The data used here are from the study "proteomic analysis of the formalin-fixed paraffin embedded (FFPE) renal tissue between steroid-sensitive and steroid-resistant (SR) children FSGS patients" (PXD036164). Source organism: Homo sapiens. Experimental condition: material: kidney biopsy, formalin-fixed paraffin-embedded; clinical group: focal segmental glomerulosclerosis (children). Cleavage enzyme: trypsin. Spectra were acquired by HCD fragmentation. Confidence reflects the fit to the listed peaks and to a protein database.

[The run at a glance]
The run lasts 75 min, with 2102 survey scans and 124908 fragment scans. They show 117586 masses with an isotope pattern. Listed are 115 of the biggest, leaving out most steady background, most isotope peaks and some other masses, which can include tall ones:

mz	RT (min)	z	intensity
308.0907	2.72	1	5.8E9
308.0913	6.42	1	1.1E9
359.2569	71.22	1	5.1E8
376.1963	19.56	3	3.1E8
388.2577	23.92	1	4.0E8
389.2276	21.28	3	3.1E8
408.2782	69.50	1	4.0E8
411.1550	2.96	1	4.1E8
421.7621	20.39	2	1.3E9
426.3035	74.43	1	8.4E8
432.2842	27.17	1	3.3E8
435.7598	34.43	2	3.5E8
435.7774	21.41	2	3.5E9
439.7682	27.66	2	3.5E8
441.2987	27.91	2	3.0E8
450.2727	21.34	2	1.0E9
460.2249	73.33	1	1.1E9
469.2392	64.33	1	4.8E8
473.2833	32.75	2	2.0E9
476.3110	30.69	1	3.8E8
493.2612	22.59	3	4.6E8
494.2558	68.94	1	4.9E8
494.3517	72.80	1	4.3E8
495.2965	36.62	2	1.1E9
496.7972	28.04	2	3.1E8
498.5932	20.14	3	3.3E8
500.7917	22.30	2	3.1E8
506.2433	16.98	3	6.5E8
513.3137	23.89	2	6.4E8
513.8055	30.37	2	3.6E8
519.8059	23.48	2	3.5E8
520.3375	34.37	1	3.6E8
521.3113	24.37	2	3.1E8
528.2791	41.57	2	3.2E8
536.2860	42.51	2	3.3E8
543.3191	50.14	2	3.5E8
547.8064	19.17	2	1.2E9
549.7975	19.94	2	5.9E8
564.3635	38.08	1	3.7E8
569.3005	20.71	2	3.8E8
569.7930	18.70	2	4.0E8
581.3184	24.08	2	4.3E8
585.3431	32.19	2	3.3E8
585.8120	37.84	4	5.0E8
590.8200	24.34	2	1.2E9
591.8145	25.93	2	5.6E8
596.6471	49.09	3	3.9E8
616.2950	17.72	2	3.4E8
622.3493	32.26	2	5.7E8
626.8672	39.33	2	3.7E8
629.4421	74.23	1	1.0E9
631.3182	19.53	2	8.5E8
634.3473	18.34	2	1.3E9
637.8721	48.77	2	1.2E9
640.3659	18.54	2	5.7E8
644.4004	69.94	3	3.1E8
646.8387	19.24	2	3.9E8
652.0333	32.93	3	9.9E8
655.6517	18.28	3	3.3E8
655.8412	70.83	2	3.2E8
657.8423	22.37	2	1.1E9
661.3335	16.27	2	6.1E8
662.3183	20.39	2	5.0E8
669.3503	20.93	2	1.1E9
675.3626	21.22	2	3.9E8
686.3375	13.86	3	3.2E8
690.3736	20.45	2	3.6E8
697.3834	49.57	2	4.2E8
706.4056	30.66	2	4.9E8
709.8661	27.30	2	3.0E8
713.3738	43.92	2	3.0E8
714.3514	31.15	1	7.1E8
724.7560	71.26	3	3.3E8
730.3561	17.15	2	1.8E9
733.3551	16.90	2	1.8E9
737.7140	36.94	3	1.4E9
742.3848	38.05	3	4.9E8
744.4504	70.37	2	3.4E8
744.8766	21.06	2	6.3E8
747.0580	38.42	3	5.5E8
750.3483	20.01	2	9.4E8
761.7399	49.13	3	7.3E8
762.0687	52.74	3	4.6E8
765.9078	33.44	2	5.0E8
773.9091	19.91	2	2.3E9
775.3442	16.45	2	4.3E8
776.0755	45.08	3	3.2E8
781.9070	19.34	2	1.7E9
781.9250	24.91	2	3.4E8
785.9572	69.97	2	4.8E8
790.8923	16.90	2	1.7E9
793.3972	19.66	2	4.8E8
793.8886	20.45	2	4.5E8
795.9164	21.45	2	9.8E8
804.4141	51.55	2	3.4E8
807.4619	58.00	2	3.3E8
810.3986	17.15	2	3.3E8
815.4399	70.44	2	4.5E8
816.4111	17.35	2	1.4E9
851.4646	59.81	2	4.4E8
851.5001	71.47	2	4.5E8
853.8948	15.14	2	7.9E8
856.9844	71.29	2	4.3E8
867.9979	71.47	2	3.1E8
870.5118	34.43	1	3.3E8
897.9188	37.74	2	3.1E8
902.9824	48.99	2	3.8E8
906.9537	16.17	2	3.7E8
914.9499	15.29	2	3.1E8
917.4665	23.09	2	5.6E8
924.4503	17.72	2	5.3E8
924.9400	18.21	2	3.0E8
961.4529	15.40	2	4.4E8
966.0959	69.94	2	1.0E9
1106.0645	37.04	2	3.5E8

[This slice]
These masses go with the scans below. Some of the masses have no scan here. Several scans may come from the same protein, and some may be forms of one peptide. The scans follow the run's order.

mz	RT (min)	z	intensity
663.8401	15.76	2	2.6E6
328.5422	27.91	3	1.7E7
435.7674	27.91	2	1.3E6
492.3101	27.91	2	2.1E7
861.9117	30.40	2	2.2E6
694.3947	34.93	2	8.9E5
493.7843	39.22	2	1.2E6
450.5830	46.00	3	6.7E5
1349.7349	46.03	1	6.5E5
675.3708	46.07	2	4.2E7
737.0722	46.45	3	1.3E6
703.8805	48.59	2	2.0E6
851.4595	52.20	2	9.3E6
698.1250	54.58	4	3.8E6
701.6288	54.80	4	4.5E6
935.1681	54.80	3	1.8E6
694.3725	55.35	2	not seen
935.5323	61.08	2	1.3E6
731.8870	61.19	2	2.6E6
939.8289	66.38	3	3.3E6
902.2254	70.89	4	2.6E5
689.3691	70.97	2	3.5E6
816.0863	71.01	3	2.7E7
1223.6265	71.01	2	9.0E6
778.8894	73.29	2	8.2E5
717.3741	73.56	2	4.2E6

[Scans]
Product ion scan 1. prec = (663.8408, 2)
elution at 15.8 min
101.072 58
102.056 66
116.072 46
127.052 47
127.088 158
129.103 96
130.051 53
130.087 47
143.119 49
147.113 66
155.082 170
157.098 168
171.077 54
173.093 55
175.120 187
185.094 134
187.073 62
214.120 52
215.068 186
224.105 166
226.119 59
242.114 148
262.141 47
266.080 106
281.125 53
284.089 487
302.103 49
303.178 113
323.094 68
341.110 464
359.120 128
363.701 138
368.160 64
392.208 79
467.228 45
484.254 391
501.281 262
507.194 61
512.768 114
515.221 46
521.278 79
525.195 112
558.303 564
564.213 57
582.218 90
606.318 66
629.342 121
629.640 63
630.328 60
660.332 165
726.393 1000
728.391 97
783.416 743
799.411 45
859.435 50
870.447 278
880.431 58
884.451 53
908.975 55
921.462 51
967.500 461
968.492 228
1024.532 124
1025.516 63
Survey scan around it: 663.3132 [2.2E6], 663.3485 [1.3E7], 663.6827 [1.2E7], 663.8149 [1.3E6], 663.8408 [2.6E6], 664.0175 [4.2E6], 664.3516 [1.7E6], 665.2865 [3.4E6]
Hits: no reliable match

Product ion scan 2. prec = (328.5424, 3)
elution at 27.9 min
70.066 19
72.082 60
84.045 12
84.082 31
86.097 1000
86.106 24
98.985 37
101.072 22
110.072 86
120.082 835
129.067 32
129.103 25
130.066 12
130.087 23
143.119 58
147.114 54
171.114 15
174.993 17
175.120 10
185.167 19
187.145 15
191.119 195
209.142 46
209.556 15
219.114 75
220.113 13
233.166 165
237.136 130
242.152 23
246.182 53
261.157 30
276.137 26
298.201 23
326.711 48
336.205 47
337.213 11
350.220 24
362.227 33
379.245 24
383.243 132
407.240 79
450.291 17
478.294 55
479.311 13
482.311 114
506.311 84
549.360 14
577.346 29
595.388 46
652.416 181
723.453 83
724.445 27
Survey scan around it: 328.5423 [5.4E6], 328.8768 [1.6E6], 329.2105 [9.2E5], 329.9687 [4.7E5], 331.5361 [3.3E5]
Hits:
  LFAGLVHVK [99%]
Interpreted peaks:
147.11,y1+
246.18,y2+
383.24,y3+
482.31,y4+
595.39,y5+
298.20,y5++
652.42,y6+
326.71,y6++
723.45,y7+
362.23,y7++
261.16,b2+
129.10,y1-H2O+
130.09,y1-NH3+
233.17,a2+
101.07,int AG-CO
129.07,int AG
143.12,int GL-CO
171.11,int GL
191.12,int FA-CO
209.14,int VH-CO
219.11,int FA
237.14,int VH
242.15,int AGL
276.14,int FAG
336.21,int VHV
350.22,int LVH
407.24,int GLVH
72.08,imm. V
84.08,imm. K-NH3
86.10,imm. L/I
110.07,imm. H
120.08,imm. F

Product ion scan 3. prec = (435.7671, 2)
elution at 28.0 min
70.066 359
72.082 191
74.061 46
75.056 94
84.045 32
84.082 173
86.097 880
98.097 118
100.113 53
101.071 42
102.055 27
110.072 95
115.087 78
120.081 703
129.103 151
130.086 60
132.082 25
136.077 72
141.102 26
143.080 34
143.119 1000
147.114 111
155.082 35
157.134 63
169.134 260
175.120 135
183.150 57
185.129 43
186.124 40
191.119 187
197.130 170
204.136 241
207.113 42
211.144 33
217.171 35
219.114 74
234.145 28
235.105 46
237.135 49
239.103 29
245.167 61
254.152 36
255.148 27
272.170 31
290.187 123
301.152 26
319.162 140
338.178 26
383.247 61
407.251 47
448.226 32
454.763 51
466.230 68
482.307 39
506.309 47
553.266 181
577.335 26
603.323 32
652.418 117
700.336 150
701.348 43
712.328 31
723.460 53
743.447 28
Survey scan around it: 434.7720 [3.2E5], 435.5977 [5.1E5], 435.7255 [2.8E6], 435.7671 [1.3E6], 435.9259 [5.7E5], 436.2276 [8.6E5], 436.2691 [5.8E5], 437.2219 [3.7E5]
Compared with scan 2, this peptide measures about 113.09 Da lighter. The two peak together, so the shorter may have broken off the longer in the ion source. Shared peaks include scan 2's y1+, y3+, y4+, y6+ and y7+.
Hits:
  FAGLVHVK [65%]
Interpreted peaks:
147.11,y1+
383.25,y3+
482.31,y4+
652.42,y6+
723.46,y7+
219.11,b2+
129.10,y1-H2O+
130.09,y1-NH3+
191.12,a2+
72.08,imm. V
84.08,imm. K-NH3
86.10,imm. L/I
110.07,imm. H
120.08,imm. F

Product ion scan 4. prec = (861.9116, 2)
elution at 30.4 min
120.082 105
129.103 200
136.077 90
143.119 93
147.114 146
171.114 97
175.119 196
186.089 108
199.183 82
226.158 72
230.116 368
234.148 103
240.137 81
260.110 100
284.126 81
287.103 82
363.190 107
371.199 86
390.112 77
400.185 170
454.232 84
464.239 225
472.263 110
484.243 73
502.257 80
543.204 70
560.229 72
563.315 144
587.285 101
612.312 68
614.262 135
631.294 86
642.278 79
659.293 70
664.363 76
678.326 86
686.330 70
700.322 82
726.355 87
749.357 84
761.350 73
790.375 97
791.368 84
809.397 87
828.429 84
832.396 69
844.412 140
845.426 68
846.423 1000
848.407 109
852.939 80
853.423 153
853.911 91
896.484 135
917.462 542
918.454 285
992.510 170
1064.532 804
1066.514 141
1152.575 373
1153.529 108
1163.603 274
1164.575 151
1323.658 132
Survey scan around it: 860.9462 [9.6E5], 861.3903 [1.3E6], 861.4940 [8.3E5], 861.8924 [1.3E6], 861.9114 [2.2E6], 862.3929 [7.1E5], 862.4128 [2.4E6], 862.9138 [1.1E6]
Hits:
  LGNN[Deamidated]C[Carbamidomethyl]VFAPADVTSEK [60%]
  LGN[Deamidated]NC[Carbamidomethyl]VFAPADVTSEK [40%]
Interpreted peaks for the leading candidate:
147.11,y1+
363.19,y3+
464.24,y4+
846.42,y8+
917.46,y9+
1064.53,y10+
1163.60,y11+
171.11,b2+
400.19,b4+
129.10,y1-H2O+
143.12,a2+
240.14,int APA
260.11,int C[Carbamidomethyl]V
284.13,int PAD
287.10,int GNN[Deamidated]
390.11,int NN[Deamidated]C[Carbamidomethyl]
484.24,int PADVT
120.08,imm. F

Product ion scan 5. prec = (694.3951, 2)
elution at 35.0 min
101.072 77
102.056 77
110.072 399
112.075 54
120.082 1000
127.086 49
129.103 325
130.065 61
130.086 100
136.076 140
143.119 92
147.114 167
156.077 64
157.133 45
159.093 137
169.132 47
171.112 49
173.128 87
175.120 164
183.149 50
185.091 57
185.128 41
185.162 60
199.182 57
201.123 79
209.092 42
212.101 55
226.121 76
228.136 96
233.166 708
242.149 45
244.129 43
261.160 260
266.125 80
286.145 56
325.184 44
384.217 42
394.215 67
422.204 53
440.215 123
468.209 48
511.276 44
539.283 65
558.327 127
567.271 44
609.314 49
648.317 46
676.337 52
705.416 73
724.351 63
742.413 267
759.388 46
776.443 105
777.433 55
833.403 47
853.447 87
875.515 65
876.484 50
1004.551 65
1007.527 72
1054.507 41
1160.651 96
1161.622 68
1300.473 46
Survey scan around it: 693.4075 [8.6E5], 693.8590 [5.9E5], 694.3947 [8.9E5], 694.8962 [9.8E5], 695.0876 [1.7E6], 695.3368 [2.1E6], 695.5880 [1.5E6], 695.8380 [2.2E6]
Hits:
  VQK[Formyl]EVAGFVLNR [70%]
Interpreted peaks:
175.12,y1+
705.42,y6+
776.44,y7+
875.52,y8+
1004.55,y9+
1160.65,y10+
228.14,b2+
384.22,b3+
101.07,imm. Q
102.06,imm. E
120.08,imm. F

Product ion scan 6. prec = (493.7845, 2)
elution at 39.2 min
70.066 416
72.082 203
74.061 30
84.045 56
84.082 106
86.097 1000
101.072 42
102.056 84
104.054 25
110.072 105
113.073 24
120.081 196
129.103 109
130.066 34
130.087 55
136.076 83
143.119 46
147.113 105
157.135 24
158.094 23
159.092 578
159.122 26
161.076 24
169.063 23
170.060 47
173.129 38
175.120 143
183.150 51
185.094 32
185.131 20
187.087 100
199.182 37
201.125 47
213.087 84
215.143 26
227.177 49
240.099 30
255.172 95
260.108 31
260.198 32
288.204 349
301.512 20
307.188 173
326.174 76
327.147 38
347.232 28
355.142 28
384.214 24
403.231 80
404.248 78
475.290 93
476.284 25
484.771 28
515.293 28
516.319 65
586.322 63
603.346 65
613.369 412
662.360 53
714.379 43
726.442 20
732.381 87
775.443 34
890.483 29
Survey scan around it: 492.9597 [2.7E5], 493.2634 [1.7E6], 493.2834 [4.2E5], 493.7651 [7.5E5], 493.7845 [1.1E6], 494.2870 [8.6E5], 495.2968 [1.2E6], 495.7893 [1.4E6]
Hits:
  [Formyl]-LLEQAGSLK [90%]
Interpreted peaks:
147.11,y1+
260.20,y2+
347.23,y3+
404.25,y4+
475.29,y5+
603.35,y6+
732.38,y7+
255.17,b2+
384.21,b3+
129.10,y1-H2O+
130.09,y1-NH3+
586.32,y6-NH3+
714.38,y7-H2O+
227.18,a2+
484.77,p-H2O++
84.05,imm. E-H2O
84.08,imm. K-NH3
86.10,imm. L/I
101.07,imm. Q
102.06,imm. E

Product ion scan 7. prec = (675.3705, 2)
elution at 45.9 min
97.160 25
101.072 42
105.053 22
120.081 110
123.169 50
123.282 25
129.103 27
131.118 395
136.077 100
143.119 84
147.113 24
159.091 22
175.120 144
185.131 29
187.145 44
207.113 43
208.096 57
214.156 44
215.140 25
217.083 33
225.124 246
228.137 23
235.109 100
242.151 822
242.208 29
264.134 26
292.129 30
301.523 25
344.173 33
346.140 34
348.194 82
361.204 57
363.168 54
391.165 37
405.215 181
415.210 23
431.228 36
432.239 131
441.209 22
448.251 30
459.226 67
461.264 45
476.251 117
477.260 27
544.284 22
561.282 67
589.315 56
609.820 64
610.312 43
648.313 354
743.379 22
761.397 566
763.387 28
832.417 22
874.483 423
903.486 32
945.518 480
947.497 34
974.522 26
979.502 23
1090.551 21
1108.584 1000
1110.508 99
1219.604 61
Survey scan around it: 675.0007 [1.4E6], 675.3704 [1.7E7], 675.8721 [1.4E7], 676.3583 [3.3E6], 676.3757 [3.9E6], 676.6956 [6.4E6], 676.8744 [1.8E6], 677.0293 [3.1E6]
Hits:
  LQYAIISEAWR [99%]
Interpreted peaks:
175.12,y1+
361.20,y2+
432.24,y3+
561.28,y4+
648.31,y5+
761.40,y6+
874.48,y7+
945.52,y8+
1108.58,y9+
242.15,b2+
405.22,b3+
476.25,b4+
344.17,y2-NH3+
415.21,y3-NH3+
743.38,y6-H2O+
1219.60,y10-NH3+
609.82,y10-H2O++
610.31,y10-NH3++
225.12,b2-NH3+
459.23,b4-NH3+
214.16,a2+
185.13,int AI
207.11,int YA-CO
217.08,int SE
235.11,int YA
264.13,int QY-CO
292.13,int QY
348.19,int YAI
363.17,int QYA
101.07,imm. Q
136.08,imm. Y
159.09,imm. W

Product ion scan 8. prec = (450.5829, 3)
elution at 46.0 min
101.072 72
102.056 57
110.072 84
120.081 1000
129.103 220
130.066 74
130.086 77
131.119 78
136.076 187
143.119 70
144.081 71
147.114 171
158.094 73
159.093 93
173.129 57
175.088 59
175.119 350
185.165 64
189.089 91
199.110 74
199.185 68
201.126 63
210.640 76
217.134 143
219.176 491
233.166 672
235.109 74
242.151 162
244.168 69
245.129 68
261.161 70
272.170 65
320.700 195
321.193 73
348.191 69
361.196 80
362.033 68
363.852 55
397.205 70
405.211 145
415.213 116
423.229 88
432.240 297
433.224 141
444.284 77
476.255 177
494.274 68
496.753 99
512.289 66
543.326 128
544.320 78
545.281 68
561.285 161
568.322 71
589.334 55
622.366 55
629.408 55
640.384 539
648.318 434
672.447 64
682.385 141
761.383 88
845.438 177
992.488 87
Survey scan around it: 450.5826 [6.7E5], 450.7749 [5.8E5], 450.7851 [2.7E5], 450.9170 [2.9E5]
Same neutral mass as scan 7, in a different charge state and at about the same time. Shared peaks include that scan's b3+, b4+, y1+, y2+, y3+, y4+, y5+ and y6+.
Hits:
  LQYAIISEAWR [99%]
Interpreted peaks:
175.12,y1+
361.20,y2+
432.24,y3+
561.29,y4+
648.32,y5+
761.38,y6+
242.15,b2+
405.21,b3+
476.26,b4+
589.33,b5+
158.09,y1-NH3+
415.21,y3-NH3+
348.19,int YAI
101.07,imm. Q
102.06,imm. E
136.08,imm. Y
159.09,imm. W

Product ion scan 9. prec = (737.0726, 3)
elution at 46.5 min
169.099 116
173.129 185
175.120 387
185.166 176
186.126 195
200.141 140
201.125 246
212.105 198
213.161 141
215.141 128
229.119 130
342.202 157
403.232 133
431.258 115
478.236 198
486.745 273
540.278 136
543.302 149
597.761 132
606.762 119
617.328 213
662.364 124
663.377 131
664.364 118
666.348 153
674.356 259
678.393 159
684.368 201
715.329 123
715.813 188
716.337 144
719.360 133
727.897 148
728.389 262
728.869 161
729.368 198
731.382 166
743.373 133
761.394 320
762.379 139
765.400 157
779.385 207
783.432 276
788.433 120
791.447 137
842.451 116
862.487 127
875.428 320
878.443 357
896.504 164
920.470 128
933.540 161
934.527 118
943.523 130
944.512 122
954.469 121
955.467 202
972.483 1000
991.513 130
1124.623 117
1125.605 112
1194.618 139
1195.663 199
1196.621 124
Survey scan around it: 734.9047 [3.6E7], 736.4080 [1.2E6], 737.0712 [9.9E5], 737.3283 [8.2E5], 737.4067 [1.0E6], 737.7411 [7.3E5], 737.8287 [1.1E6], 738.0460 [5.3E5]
Hits:
  LVGQGASAVLLDLPNSGGEAQAK[Methyl] [50%]
  LVGQGASAVLLDLPNSGGE[Methyl]AQAK [20%]
Interpreted peaks for the leading candidate:
431.26,y4+
617.33,y6+
674.36,y7+
761.39,y8+
875.43,y9+
972.48,y10+
486.75,y10++
842.45,y17++
213.16,b2+
684.37,b8+
783.43,b9+
896.50,b10+
1124.62,b12+
215.14,y2-NH3+
743.37,y8-H2O+
954.47,y10-H2O+
955.47,y10-NH3+
478.24,y10-NH3++
666.35,b8-H2O+
185.17,a2+
731.38,p-NH3+++
342.20,int LLD

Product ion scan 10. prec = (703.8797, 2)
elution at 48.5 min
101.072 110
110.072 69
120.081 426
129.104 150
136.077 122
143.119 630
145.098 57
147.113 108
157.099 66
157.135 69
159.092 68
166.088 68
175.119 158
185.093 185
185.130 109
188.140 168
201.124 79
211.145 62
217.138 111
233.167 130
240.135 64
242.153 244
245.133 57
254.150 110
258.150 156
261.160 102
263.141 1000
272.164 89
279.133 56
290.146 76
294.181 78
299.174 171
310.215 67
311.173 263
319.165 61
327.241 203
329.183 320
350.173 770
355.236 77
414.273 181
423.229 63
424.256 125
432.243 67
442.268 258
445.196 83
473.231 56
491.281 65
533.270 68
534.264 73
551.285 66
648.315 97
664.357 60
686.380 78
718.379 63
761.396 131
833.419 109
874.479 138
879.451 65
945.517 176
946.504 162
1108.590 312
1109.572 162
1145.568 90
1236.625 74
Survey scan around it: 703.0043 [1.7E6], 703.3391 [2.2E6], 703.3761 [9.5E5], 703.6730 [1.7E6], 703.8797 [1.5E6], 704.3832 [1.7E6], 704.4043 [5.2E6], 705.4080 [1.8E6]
Relative to scan 8, this peptide measures about 57.02 Da heavier. Shared peaks include scan 8's y1+, y3+, y5+ and y6+. Moved by the same mass: that scan's b2+ to 299.17, b4+ to 533.27.
Hits:
  [Carbamidomethyl]-LQYAIISEAWR [85%]
Interpreted peaks:
175.12,y1+
432.24,y3+
648.32,y5+
761.40,y6+
874.48,y7+
945.52,y8+
1108.59,y9+
1236.63,y10+
299.17,b2+
533.27,b4+
143.12,a1+
101.07,imm. Q
136.08,imm. Y
159.09,imm. W

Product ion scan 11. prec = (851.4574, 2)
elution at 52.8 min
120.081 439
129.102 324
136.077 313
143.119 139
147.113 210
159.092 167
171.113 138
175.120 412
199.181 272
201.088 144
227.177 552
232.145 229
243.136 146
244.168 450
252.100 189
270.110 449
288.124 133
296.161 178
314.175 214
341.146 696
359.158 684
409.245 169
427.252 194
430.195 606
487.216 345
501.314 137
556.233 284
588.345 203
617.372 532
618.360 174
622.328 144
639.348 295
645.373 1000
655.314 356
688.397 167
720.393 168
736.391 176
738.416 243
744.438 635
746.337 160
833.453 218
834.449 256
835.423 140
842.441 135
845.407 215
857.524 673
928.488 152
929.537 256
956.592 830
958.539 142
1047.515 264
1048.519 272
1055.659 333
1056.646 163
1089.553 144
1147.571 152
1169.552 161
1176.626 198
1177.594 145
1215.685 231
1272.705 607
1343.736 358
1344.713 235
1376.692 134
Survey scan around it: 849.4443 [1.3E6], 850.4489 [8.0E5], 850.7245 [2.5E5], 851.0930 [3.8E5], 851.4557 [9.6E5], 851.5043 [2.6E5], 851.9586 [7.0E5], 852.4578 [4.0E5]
Hits:
  [Acetyl]-ASSAAGC[Carbamidomethyl]VVIVGSGVIGR [99%]
Interpreted peaks:
175.12,y1+
232.15,y2+
501.31,y5+
588.35,y6+
645.37,y7+
744.44,y8+
857.52,y9+
956.59,y10+
1055.66,y11+
1215.69,y12+
1272.71,y13+
1343.74,y14+
201.09,b2+
288.12,b3+
359.16,b4+
430.20,b5+
487.22,b6+
270.11,b3-H2O+
341.15,b4-H2O+
842.44,p-H2O++
143.12,int IG-CO
171.11,int IG

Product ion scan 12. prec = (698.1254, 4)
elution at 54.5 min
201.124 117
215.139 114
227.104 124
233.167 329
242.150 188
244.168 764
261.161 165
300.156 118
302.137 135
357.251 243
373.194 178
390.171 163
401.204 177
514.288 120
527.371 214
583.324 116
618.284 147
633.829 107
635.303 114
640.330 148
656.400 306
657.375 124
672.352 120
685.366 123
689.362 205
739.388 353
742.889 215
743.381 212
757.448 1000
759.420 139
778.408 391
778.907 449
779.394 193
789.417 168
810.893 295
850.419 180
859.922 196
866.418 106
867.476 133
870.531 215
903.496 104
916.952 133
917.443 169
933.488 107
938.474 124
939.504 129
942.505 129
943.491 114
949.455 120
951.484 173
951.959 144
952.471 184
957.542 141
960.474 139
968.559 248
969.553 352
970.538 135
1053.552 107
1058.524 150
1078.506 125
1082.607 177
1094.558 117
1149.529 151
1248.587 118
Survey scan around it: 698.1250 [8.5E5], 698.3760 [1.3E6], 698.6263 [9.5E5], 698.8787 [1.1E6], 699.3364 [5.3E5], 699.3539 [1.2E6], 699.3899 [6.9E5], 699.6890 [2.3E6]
Hits:
  IQFHNVKPEYLDAYNSLTEAVLPK [99%]
Interpreted peaks:
244.17,y2+
357.25,y3+
656.40,y6+
757.45,y7+
870.53,y8+
242.15,b2+
640.33,b5+
739.39,b6+
867.48,b7+
685.37,b11++
742.89,b12++
778.41,b13++
859.92,b14++
916.95,b15++
960.47,b16++
951.96,b16-NH3++
1058.52,b18-H2O++
300.16,int LDA
302.14,int TEA
401.20,int TEAV
778.91,b13++ iso1

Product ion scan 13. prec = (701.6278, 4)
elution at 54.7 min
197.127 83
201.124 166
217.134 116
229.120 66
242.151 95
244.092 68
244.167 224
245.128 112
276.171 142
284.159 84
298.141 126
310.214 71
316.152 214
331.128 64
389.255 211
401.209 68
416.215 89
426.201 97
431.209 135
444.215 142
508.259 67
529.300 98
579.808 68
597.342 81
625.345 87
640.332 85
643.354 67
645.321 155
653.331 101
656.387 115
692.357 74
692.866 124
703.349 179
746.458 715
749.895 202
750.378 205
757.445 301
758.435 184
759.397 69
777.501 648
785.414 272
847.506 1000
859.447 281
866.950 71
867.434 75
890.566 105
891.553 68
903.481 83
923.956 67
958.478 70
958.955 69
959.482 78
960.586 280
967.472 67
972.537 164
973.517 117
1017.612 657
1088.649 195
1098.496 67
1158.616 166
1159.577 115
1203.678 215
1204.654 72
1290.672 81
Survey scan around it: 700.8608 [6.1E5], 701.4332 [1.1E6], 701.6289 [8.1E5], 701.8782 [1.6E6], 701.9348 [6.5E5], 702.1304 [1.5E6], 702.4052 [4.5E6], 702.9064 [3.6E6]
Hits:
  IQFHNVK[Methyl]PEYLDAYNSLTEAVLPK [25%]
  IQFHNVKPE[Methyl]YLDAYNSLTEAVLPK [5%]
  IQFHNVKPEYLD[Methyl]AYNSLTEAVLPK [5%]
Interpreted peaks for the leading candidate:
244.17,y2+
656.39,y6+
757.45,y7+
242.15,b2+
640.33,b5+
749.90,b12++
785.41,b13++
866.95,b14++
923.96,b15++
967.47,b16++
645.32,b16+++
508.26,b4-H2O+
958.48,b16-H2O++
958.96,b16-NH3++

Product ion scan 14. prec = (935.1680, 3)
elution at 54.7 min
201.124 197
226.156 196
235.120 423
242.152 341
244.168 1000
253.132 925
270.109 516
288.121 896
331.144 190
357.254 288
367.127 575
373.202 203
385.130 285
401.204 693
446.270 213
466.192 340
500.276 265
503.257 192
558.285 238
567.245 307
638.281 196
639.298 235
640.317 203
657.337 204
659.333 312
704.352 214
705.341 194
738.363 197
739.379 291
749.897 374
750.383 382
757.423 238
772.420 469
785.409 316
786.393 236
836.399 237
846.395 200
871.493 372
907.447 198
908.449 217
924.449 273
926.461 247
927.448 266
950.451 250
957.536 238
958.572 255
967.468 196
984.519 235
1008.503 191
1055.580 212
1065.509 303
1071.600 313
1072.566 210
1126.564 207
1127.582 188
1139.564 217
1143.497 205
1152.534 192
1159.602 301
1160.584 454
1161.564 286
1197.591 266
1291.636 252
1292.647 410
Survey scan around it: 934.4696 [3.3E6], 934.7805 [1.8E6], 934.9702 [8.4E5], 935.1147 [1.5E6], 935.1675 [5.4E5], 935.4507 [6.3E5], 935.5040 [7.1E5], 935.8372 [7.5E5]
Hits: no reliable match

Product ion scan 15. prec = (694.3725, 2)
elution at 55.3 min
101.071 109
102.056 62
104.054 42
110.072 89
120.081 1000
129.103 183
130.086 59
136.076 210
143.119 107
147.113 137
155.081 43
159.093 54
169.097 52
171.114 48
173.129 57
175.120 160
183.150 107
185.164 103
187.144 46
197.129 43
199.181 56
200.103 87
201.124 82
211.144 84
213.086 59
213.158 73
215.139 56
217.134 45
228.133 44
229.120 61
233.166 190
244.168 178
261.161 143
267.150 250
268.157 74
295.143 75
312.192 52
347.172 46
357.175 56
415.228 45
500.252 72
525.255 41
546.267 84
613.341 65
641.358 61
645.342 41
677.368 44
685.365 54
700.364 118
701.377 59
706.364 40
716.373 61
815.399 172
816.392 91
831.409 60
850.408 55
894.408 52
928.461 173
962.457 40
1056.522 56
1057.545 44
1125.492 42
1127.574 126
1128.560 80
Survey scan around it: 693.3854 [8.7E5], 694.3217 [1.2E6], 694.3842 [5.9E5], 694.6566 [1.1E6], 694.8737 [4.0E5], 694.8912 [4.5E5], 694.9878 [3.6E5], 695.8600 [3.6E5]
Hits:
  IFAQLDSIID[Dehydrated]DR [45%]
  IFAQLDSIIDD[Dehydrated]R [45%]
Interpreted peaks for the leading candidate:
175.12,y1+
500.25,y4+
613.34,y5+
700.36,y6+
815.40,y7+
928.46,y8+
1056.52,y9+
1127.57,y10+
261.16,b2+
233.17,a2+
685.37,p-H2O++
347.17,int FAQ
357.18,int QLD
101.07,imm. Q
120.08,imm. F

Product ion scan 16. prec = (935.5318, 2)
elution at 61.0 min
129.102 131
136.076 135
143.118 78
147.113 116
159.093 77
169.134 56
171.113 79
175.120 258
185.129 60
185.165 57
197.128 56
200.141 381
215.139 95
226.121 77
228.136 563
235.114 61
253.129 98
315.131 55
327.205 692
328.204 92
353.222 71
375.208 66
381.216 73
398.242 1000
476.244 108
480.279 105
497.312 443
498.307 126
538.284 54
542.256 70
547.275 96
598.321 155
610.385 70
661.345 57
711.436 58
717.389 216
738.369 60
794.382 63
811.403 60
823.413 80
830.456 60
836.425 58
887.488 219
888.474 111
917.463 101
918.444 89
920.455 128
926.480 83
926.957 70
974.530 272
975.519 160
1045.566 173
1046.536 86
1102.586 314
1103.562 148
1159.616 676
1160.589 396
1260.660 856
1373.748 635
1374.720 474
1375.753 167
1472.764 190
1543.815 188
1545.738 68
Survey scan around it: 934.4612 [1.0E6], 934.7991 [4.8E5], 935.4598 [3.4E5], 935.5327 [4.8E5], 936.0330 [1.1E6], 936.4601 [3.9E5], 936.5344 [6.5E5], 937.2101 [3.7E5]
Hits:
  [Carbamidomethyl]-GLVAVITGGASGLGLATAER [70%]
Interpreted peaks:
175.12,y1+
476.24,y4+
547.28,y5+
717.39,y7+
887.49,y9+
974.53,y10+
1045.57,y11+
1102.59,y12+
1159.62,y13+
1260.66,y14+
1373.75,y15+
1543.82,y17+
228.14,b2+
327.21,b3+
398.24,b4+
497.31,b5+
610.39,b6+
711.44,b7+
200.14,a2+
143.12,int VA-CO
171.11,int VA
185.13,int LA
197.13,int IT-H2O
215.14,int IT

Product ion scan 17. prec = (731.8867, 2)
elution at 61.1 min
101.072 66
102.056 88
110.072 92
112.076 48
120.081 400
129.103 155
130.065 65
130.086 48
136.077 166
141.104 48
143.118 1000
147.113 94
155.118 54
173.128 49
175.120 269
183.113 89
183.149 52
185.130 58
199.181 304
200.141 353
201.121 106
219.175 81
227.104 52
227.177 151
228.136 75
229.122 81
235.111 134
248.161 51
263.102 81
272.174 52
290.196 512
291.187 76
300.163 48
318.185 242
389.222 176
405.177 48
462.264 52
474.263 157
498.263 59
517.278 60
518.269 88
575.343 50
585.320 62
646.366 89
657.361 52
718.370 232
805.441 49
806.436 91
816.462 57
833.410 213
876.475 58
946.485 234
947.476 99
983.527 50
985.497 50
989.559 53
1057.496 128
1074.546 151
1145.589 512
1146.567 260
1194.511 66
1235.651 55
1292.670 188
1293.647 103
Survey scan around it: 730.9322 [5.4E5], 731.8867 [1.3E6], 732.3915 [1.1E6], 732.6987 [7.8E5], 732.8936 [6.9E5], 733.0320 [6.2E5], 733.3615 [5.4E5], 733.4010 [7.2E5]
Hits:
  [Carbamidomethyl]-IFAQLDSIIDDR [80%]
Interpreted peaks:
175.12,y1+
405.18,y3+
518.27,y4+
718.37,y6+
833.41,y7+
946.49,y8+
1074.55,y9+
1145.59,y10+
1292.67,y11+
318.19,b2+
389.22,b3+
517.28,b4+
143.12,a1+
199.18,int II-CO
227.18,int II
229.12,int LD
101.07,imm. Q
120.08,imm. F

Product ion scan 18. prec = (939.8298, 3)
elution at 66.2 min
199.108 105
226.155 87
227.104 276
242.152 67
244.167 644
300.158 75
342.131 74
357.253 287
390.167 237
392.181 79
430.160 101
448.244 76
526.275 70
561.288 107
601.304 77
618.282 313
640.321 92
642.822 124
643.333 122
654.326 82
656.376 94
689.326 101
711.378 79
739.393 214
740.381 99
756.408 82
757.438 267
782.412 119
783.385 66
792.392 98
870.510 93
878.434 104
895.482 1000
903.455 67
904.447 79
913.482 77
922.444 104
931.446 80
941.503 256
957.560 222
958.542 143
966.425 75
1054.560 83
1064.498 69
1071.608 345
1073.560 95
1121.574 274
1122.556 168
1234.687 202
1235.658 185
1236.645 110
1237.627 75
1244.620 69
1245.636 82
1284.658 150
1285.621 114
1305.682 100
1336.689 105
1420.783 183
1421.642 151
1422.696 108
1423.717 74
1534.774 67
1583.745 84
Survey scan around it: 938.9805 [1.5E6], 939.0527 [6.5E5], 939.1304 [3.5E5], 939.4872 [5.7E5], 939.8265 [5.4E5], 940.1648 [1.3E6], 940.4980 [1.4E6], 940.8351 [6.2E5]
Against scan 12, this peptide measures about 28.00 Da heavier. Recurring here: scan 12's b2+, b5+, b6+, y2+, y3+ and y7+. Shifted by that mass, divided by the ion's charge: scan 12's b7+ to 895.48, b13++ to 792.39.
Hits:
  IQFHNVK[Formyl]PEYLDAYNSLTEAVLPK [90%]
Interpreted peaks:
244.17,y2+
357.25,y3+
757.44,y7+
957.56,y9+
1071.61,y10+
1234.69,y11+
1305.68,y12+
913.48,y16++
242.15,b2+
526.28,b4+
640.32,b5+
739.39,b6+
895.48,b7+
448.24,b7++
1121.57,b9+
561.29,b9++
1284.66,b10+
642.82,b10++
792.39,b13++
226.16,y2-H2O+
1054.56,y10-NH3+
904.45,y16-H2O++
783.39,b13-H2O++
922.44,b15-NH3++
199.11,int PE-CO
227.10,int PE
300.16,int LDA
390.17,int PEY
392.18,int YLD
618.28,int PEYLD

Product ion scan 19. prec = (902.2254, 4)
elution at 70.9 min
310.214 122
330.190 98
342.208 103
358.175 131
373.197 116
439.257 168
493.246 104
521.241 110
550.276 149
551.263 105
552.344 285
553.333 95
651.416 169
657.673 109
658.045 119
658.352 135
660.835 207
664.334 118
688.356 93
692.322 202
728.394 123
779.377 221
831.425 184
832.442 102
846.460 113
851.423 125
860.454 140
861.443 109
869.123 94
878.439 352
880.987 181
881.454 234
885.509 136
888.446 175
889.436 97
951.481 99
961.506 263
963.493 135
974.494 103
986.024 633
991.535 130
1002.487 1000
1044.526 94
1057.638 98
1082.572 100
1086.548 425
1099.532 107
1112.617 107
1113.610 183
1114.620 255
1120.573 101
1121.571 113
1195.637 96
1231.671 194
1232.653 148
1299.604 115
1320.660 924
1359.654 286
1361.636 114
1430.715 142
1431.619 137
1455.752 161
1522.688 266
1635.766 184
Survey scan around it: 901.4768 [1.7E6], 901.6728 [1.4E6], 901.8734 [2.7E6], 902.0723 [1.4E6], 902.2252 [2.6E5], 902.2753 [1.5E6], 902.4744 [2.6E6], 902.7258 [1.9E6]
Hits:
  [Gln->pyro-Glu]-QC[Carbamidomethyl]IVAHPVNPPYYIPLVELVPHPETAPTTVDR [90%]
Interpreted peaks:
688.36,y6+
860.45,y8+
1086.55,y10+
1320.66,y12+
660.84,y12++
831.43,y15++
986.02,y18++
692.32,b6+
888.45,b8+
1002.49,b9+
1099.53,b10+
550.28,b10++
1359.65,b12+
974.49,a9+
310.21,int PLV
358.18,int PPY
439.26,int PLVE
521.24,int PPYY
552.34,int PLVEL

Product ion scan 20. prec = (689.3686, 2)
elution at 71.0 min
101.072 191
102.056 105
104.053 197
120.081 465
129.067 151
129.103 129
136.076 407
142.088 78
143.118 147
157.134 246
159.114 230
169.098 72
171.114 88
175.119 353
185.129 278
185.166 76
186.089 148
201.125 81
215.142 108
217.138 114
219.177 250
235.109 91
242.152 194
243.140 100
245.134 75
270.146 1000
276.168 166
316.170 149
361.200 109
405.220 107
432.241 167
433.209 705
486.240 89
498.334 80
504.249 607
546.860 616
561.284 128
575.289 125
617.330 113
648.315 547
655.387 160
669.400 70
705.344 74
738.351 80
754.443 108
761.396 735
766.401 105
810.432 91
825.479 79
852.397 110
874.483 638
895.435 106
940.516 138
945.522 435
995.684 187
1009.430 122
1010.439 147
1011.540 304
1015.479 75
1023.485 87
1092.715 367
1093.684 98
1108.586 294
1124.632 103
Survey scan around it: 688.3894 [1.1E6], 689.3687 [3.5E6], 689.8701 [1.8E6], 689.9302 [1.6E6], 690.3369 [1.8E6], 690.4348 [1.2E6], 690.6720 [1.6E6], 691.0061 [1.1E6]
Against scan 8, this peptide measures about 28.00 Da heavier. The peaks in common include that scan's y1+, y2+, y3+, y4+, y5+ and y6+. Shifted by that mass: scan 8's b2+ to 270.15, b3+ to 433.21, b4+ to 504.25, b5+ to 617.33.
Hits:
  [Formyl]-LQYAIISEAWR [90%]
Interpreted peaks:
175.12,y1+
361.20,y2+
432.24,y3+
561.28,y4+
648.32,y5+
761.40,y6+
874.48,y7+
945.52,y8+
1108.59,y9+
142.09,b1+
270.15,b2+
433.21,b3+
504.25,b4+
617.33,b5+
486.24,b4-H2O+
242.15,a2+
405.22,a3+
157.13,int AI-CO
185.13,int AI
201.13,int IS
235.11,int YA
101.07,imm. Q
102.06,imm. E
136.08,imm. Y

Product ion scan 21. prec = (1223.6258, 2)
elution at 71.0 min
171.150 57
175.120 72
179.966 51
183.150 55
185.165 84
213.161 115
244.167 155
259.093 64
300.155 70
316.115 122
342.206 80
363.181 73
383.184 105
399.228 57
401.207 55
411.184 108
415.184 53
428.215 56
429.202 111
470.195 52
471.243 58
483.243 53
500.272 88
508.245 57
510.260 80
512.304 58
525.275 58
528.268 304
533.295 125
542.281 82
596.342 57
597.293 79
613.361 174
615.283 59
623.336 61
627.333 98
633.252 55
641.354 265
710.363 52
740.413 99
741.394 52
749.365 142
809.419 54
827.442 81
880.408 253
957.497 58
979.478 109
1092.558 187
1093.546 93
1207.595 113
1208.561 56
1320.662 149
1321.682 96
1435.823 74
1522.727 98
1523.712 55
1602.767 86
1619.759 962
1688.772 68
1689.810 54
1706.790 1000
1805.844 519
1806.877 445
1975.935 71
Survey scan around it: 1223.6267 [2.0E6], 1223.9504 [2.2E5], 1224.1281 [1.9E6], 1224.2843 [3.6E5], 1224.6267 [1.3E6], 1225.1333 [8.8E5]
Hits:
  LVEEGIVSPSDLDLVMSEGLGMR [99%]
Interpreted peaks:
175.12,y1+
363.18,y3+
533.30,y5+
749.37,y7+
880.41,y8+
979.48,y9+
1092.56,y10+
1207.60,y11+
1320.66,y12+
1522.73,y14+
1619.76,y15+
1706.79,y16+
1805.84,y17+
213.16,b2+
342.21,b3+
471.24,b4+
528.27,b5+
641.35,b6+
740.41,b7+
827.44,b8+
1602.77,y15-NH3+
1688.77,y16-H2O+
1689.81,y16-NH3+
510.26,b5-H2O+
623.34,b6-H2O+
185.17,a2+
500.27,a5+
613.36,a6+
259.09,int EE
300.16,int EGI
316.12,int EEG
399.23,int EGIV
415.18,int VEEG
429.20,int EEGI

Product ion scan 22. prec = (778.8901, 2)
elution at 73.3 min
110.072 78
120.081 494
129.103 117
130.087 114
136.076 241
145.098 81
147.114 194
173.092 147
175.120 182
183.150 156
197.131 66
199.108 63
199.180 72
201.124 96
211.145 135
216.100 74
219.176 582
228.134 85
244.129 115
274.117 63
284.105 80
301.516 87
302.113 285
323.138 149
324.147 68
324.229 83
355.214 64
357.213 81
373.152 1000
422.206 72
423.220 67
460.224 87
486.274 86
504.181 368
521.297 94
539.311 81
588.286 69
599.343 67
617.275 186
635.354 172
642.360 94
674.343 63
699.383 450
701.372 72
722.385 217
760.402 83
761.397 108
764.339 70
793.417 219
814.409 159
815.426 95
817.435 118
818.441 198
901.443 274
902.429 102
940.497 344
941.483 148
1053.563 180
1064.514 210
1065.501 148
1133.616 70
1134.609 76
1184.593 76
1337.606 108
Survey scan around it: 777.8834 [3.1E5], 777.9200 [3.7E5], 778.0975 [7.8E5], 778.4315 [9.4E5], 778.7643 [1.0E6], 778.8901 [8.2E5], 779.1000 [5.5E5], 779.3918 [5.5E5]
Hits:
  [Formyl]-SWAMLFASGGFQVK [85%]
Interpreted peaks:
147.11,y1+
635.35,y6+
722.39,y7+
793.42,y8+
940.50,y9+
1053.56,y10+
1184.59,y11+
302.11,b2+
373.15,b3+
617.28,b5+
764.34,b6+
129.10,y1-H2O+
130.09,y1-NH3+
357.21,y3-NH3+
284.11,b2-H2O+
274.12,a2+
216.10,int ASG
120.08,imm. F

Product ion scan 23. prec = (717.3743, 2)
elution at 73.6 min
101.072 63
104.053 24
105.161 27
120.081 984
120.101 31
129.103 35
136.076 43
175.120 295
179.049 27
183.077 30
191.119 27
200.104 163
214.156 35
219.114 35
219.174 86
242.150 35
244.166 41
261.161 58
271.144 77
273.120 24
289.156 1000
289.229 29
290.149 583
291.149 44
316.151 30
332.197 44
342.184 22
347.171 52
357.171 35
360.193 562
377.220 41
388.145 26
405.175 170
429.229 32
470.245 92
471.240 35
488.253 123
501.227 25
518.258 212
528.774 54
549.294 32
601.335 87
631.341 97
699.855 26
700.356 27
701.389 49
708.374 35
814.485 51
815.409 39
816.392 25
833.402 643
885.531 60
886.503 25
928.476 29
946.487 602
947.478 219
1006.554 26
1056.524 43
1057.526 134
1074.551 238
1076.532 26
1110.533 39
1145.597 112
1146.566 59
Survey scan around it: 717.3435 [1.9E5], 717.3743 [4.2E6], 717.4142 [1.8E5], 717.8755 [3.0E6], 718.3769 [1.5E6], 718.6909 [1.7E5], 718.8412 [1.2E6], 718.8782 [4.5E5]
Hits:
  [Formyl]-IFAQLDSIIDDR [85%]
Interpreted peaks:
175.12,y1+
290.15,y2+
405.18,y3+
518.26,y4+
631.34,y5+
833.40,y7+
946.49,y8+
1074.55,y9+
1145.60,y10+
289.16,b2+
360.19,b3+
488.25,b4+
601.34,b5+
273.12,y2-NH3+
388.15,y3-NH3+
501.23,y4-NH3+
700.36,y6-H2O+
928.48,y8-H2O+
1056.52,y9-H2O+
1057.53,y9-NH3+
528.77,y9-H2O++
271.14,b2-H2O+
342.18,b3-H2O+
470.25,b4-H2O+
261.16,a2+
332.20,a3+
191.12,int FA-CO
200.10,int AQ
214.16,int QL-CO
219.11,int FA
242.15,int QL
316.15,int LDS
347.17,int FAQ
101.07,imm. Q
120.08,imm. F

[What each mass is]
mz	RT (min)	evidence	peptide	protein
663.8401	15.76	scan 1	unlabelled	-
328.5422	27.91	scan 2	LFAGLVHVK	CRYL1
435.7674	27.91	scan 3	FAGLVHVK (uncertain)	CRYL1, if the peptide is right
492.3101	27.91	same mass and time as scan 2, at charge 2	LFAGLVHVK	CRYL1
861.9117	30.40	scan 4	LGNN[Deamidated]C[Carbamidomethyl]VFAPADVTSEK (site uncertain)	HSD17B10
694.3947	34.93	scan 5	VQK[Formyl]EVAGFVLNR (uncertain)	CRYL1, if the peptide is right
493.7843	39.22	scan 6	[Formyl]-LLEQAGSLK	CRYL1
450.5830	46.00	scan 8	LQYAIISEAWR	CRYL1
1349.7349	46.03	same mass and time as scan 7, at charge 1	LQYAIISEAWR	CRYL1
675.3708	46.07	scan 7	LQYAIISEAWR	CRYL1
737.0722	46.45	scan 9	LVGQGASAVLLDLPNSGGEAQAK[Methyl] (uncertain)	HSD17B10, if the peptide is right
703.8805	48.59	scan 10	[Carbamidomethyl]-LQYAIISEAWR	CRYL1
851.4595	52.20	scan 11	[Acetyl]-ASSAAGC[Carbamidomethyl]VVIVGSGVIGR	CRYL1
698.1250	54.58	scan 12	IQFHNVKPEYLDAYNSLTEAVLPK	NIPSNAP1
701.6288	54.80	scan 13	IQFHNVK[Methyl]PEYLDAYNSLTEAVLPK (only a guess)	NIPSNAP1, if the peptide is right
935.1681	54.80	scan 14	unlabelled	-
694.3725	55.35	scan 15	IFAQLDSIID[Dehydrated]DR (site uncertain)	CRYL1
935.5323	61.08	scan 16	[Carbamidomethyl]-GLVAVITGGASGLGLATAER (uncertain)	HSD17B10, if the peptide is right
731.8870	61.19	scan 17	[Carbamidomethyl]-IFAQLDSIIDDR (uncertain)	CRYL1, if the peptide is right
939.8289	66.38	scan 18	IQFHNVK[Formyl]PEYLDAYNSLTEAVLPK	NIPSNAP1
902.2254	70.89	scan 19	[Gln->pyro-Glu]-QC[Carbamidomethyl]IVAHPVNPPYYIPLVELVPHPETAPTTVDR	CRYL1
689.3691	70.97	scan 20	[Formyl]-LQYAIISEAWR	CRYL1
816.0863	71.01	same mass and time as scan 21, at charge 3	LVEEGIVSPSDLDLVMSEGLGMR	CRYL1
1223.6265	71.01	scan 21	LVEEGIVSPSDLDLVMSEGLGMR	CRYL1
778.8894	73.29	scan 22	[Formyl]-SWAMLFASGGFQVK	CRYL1
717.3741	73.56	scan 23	[Formyl]-IFAQLDSIIDDR	CRYL1

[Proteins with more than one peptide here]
- Scans 2, 6, 7, 8, 10, 11, 15, 19, 20, 21, 22 and 23: 8 peptides of Lambda-crystallin homolog (CRYL1, Q9Y2S2). These scans cover residues 2-33, 55-63, 105-116, 131-171 and 198-231 of its 319 residues. Scans 3, 5 and 17 may belong here too.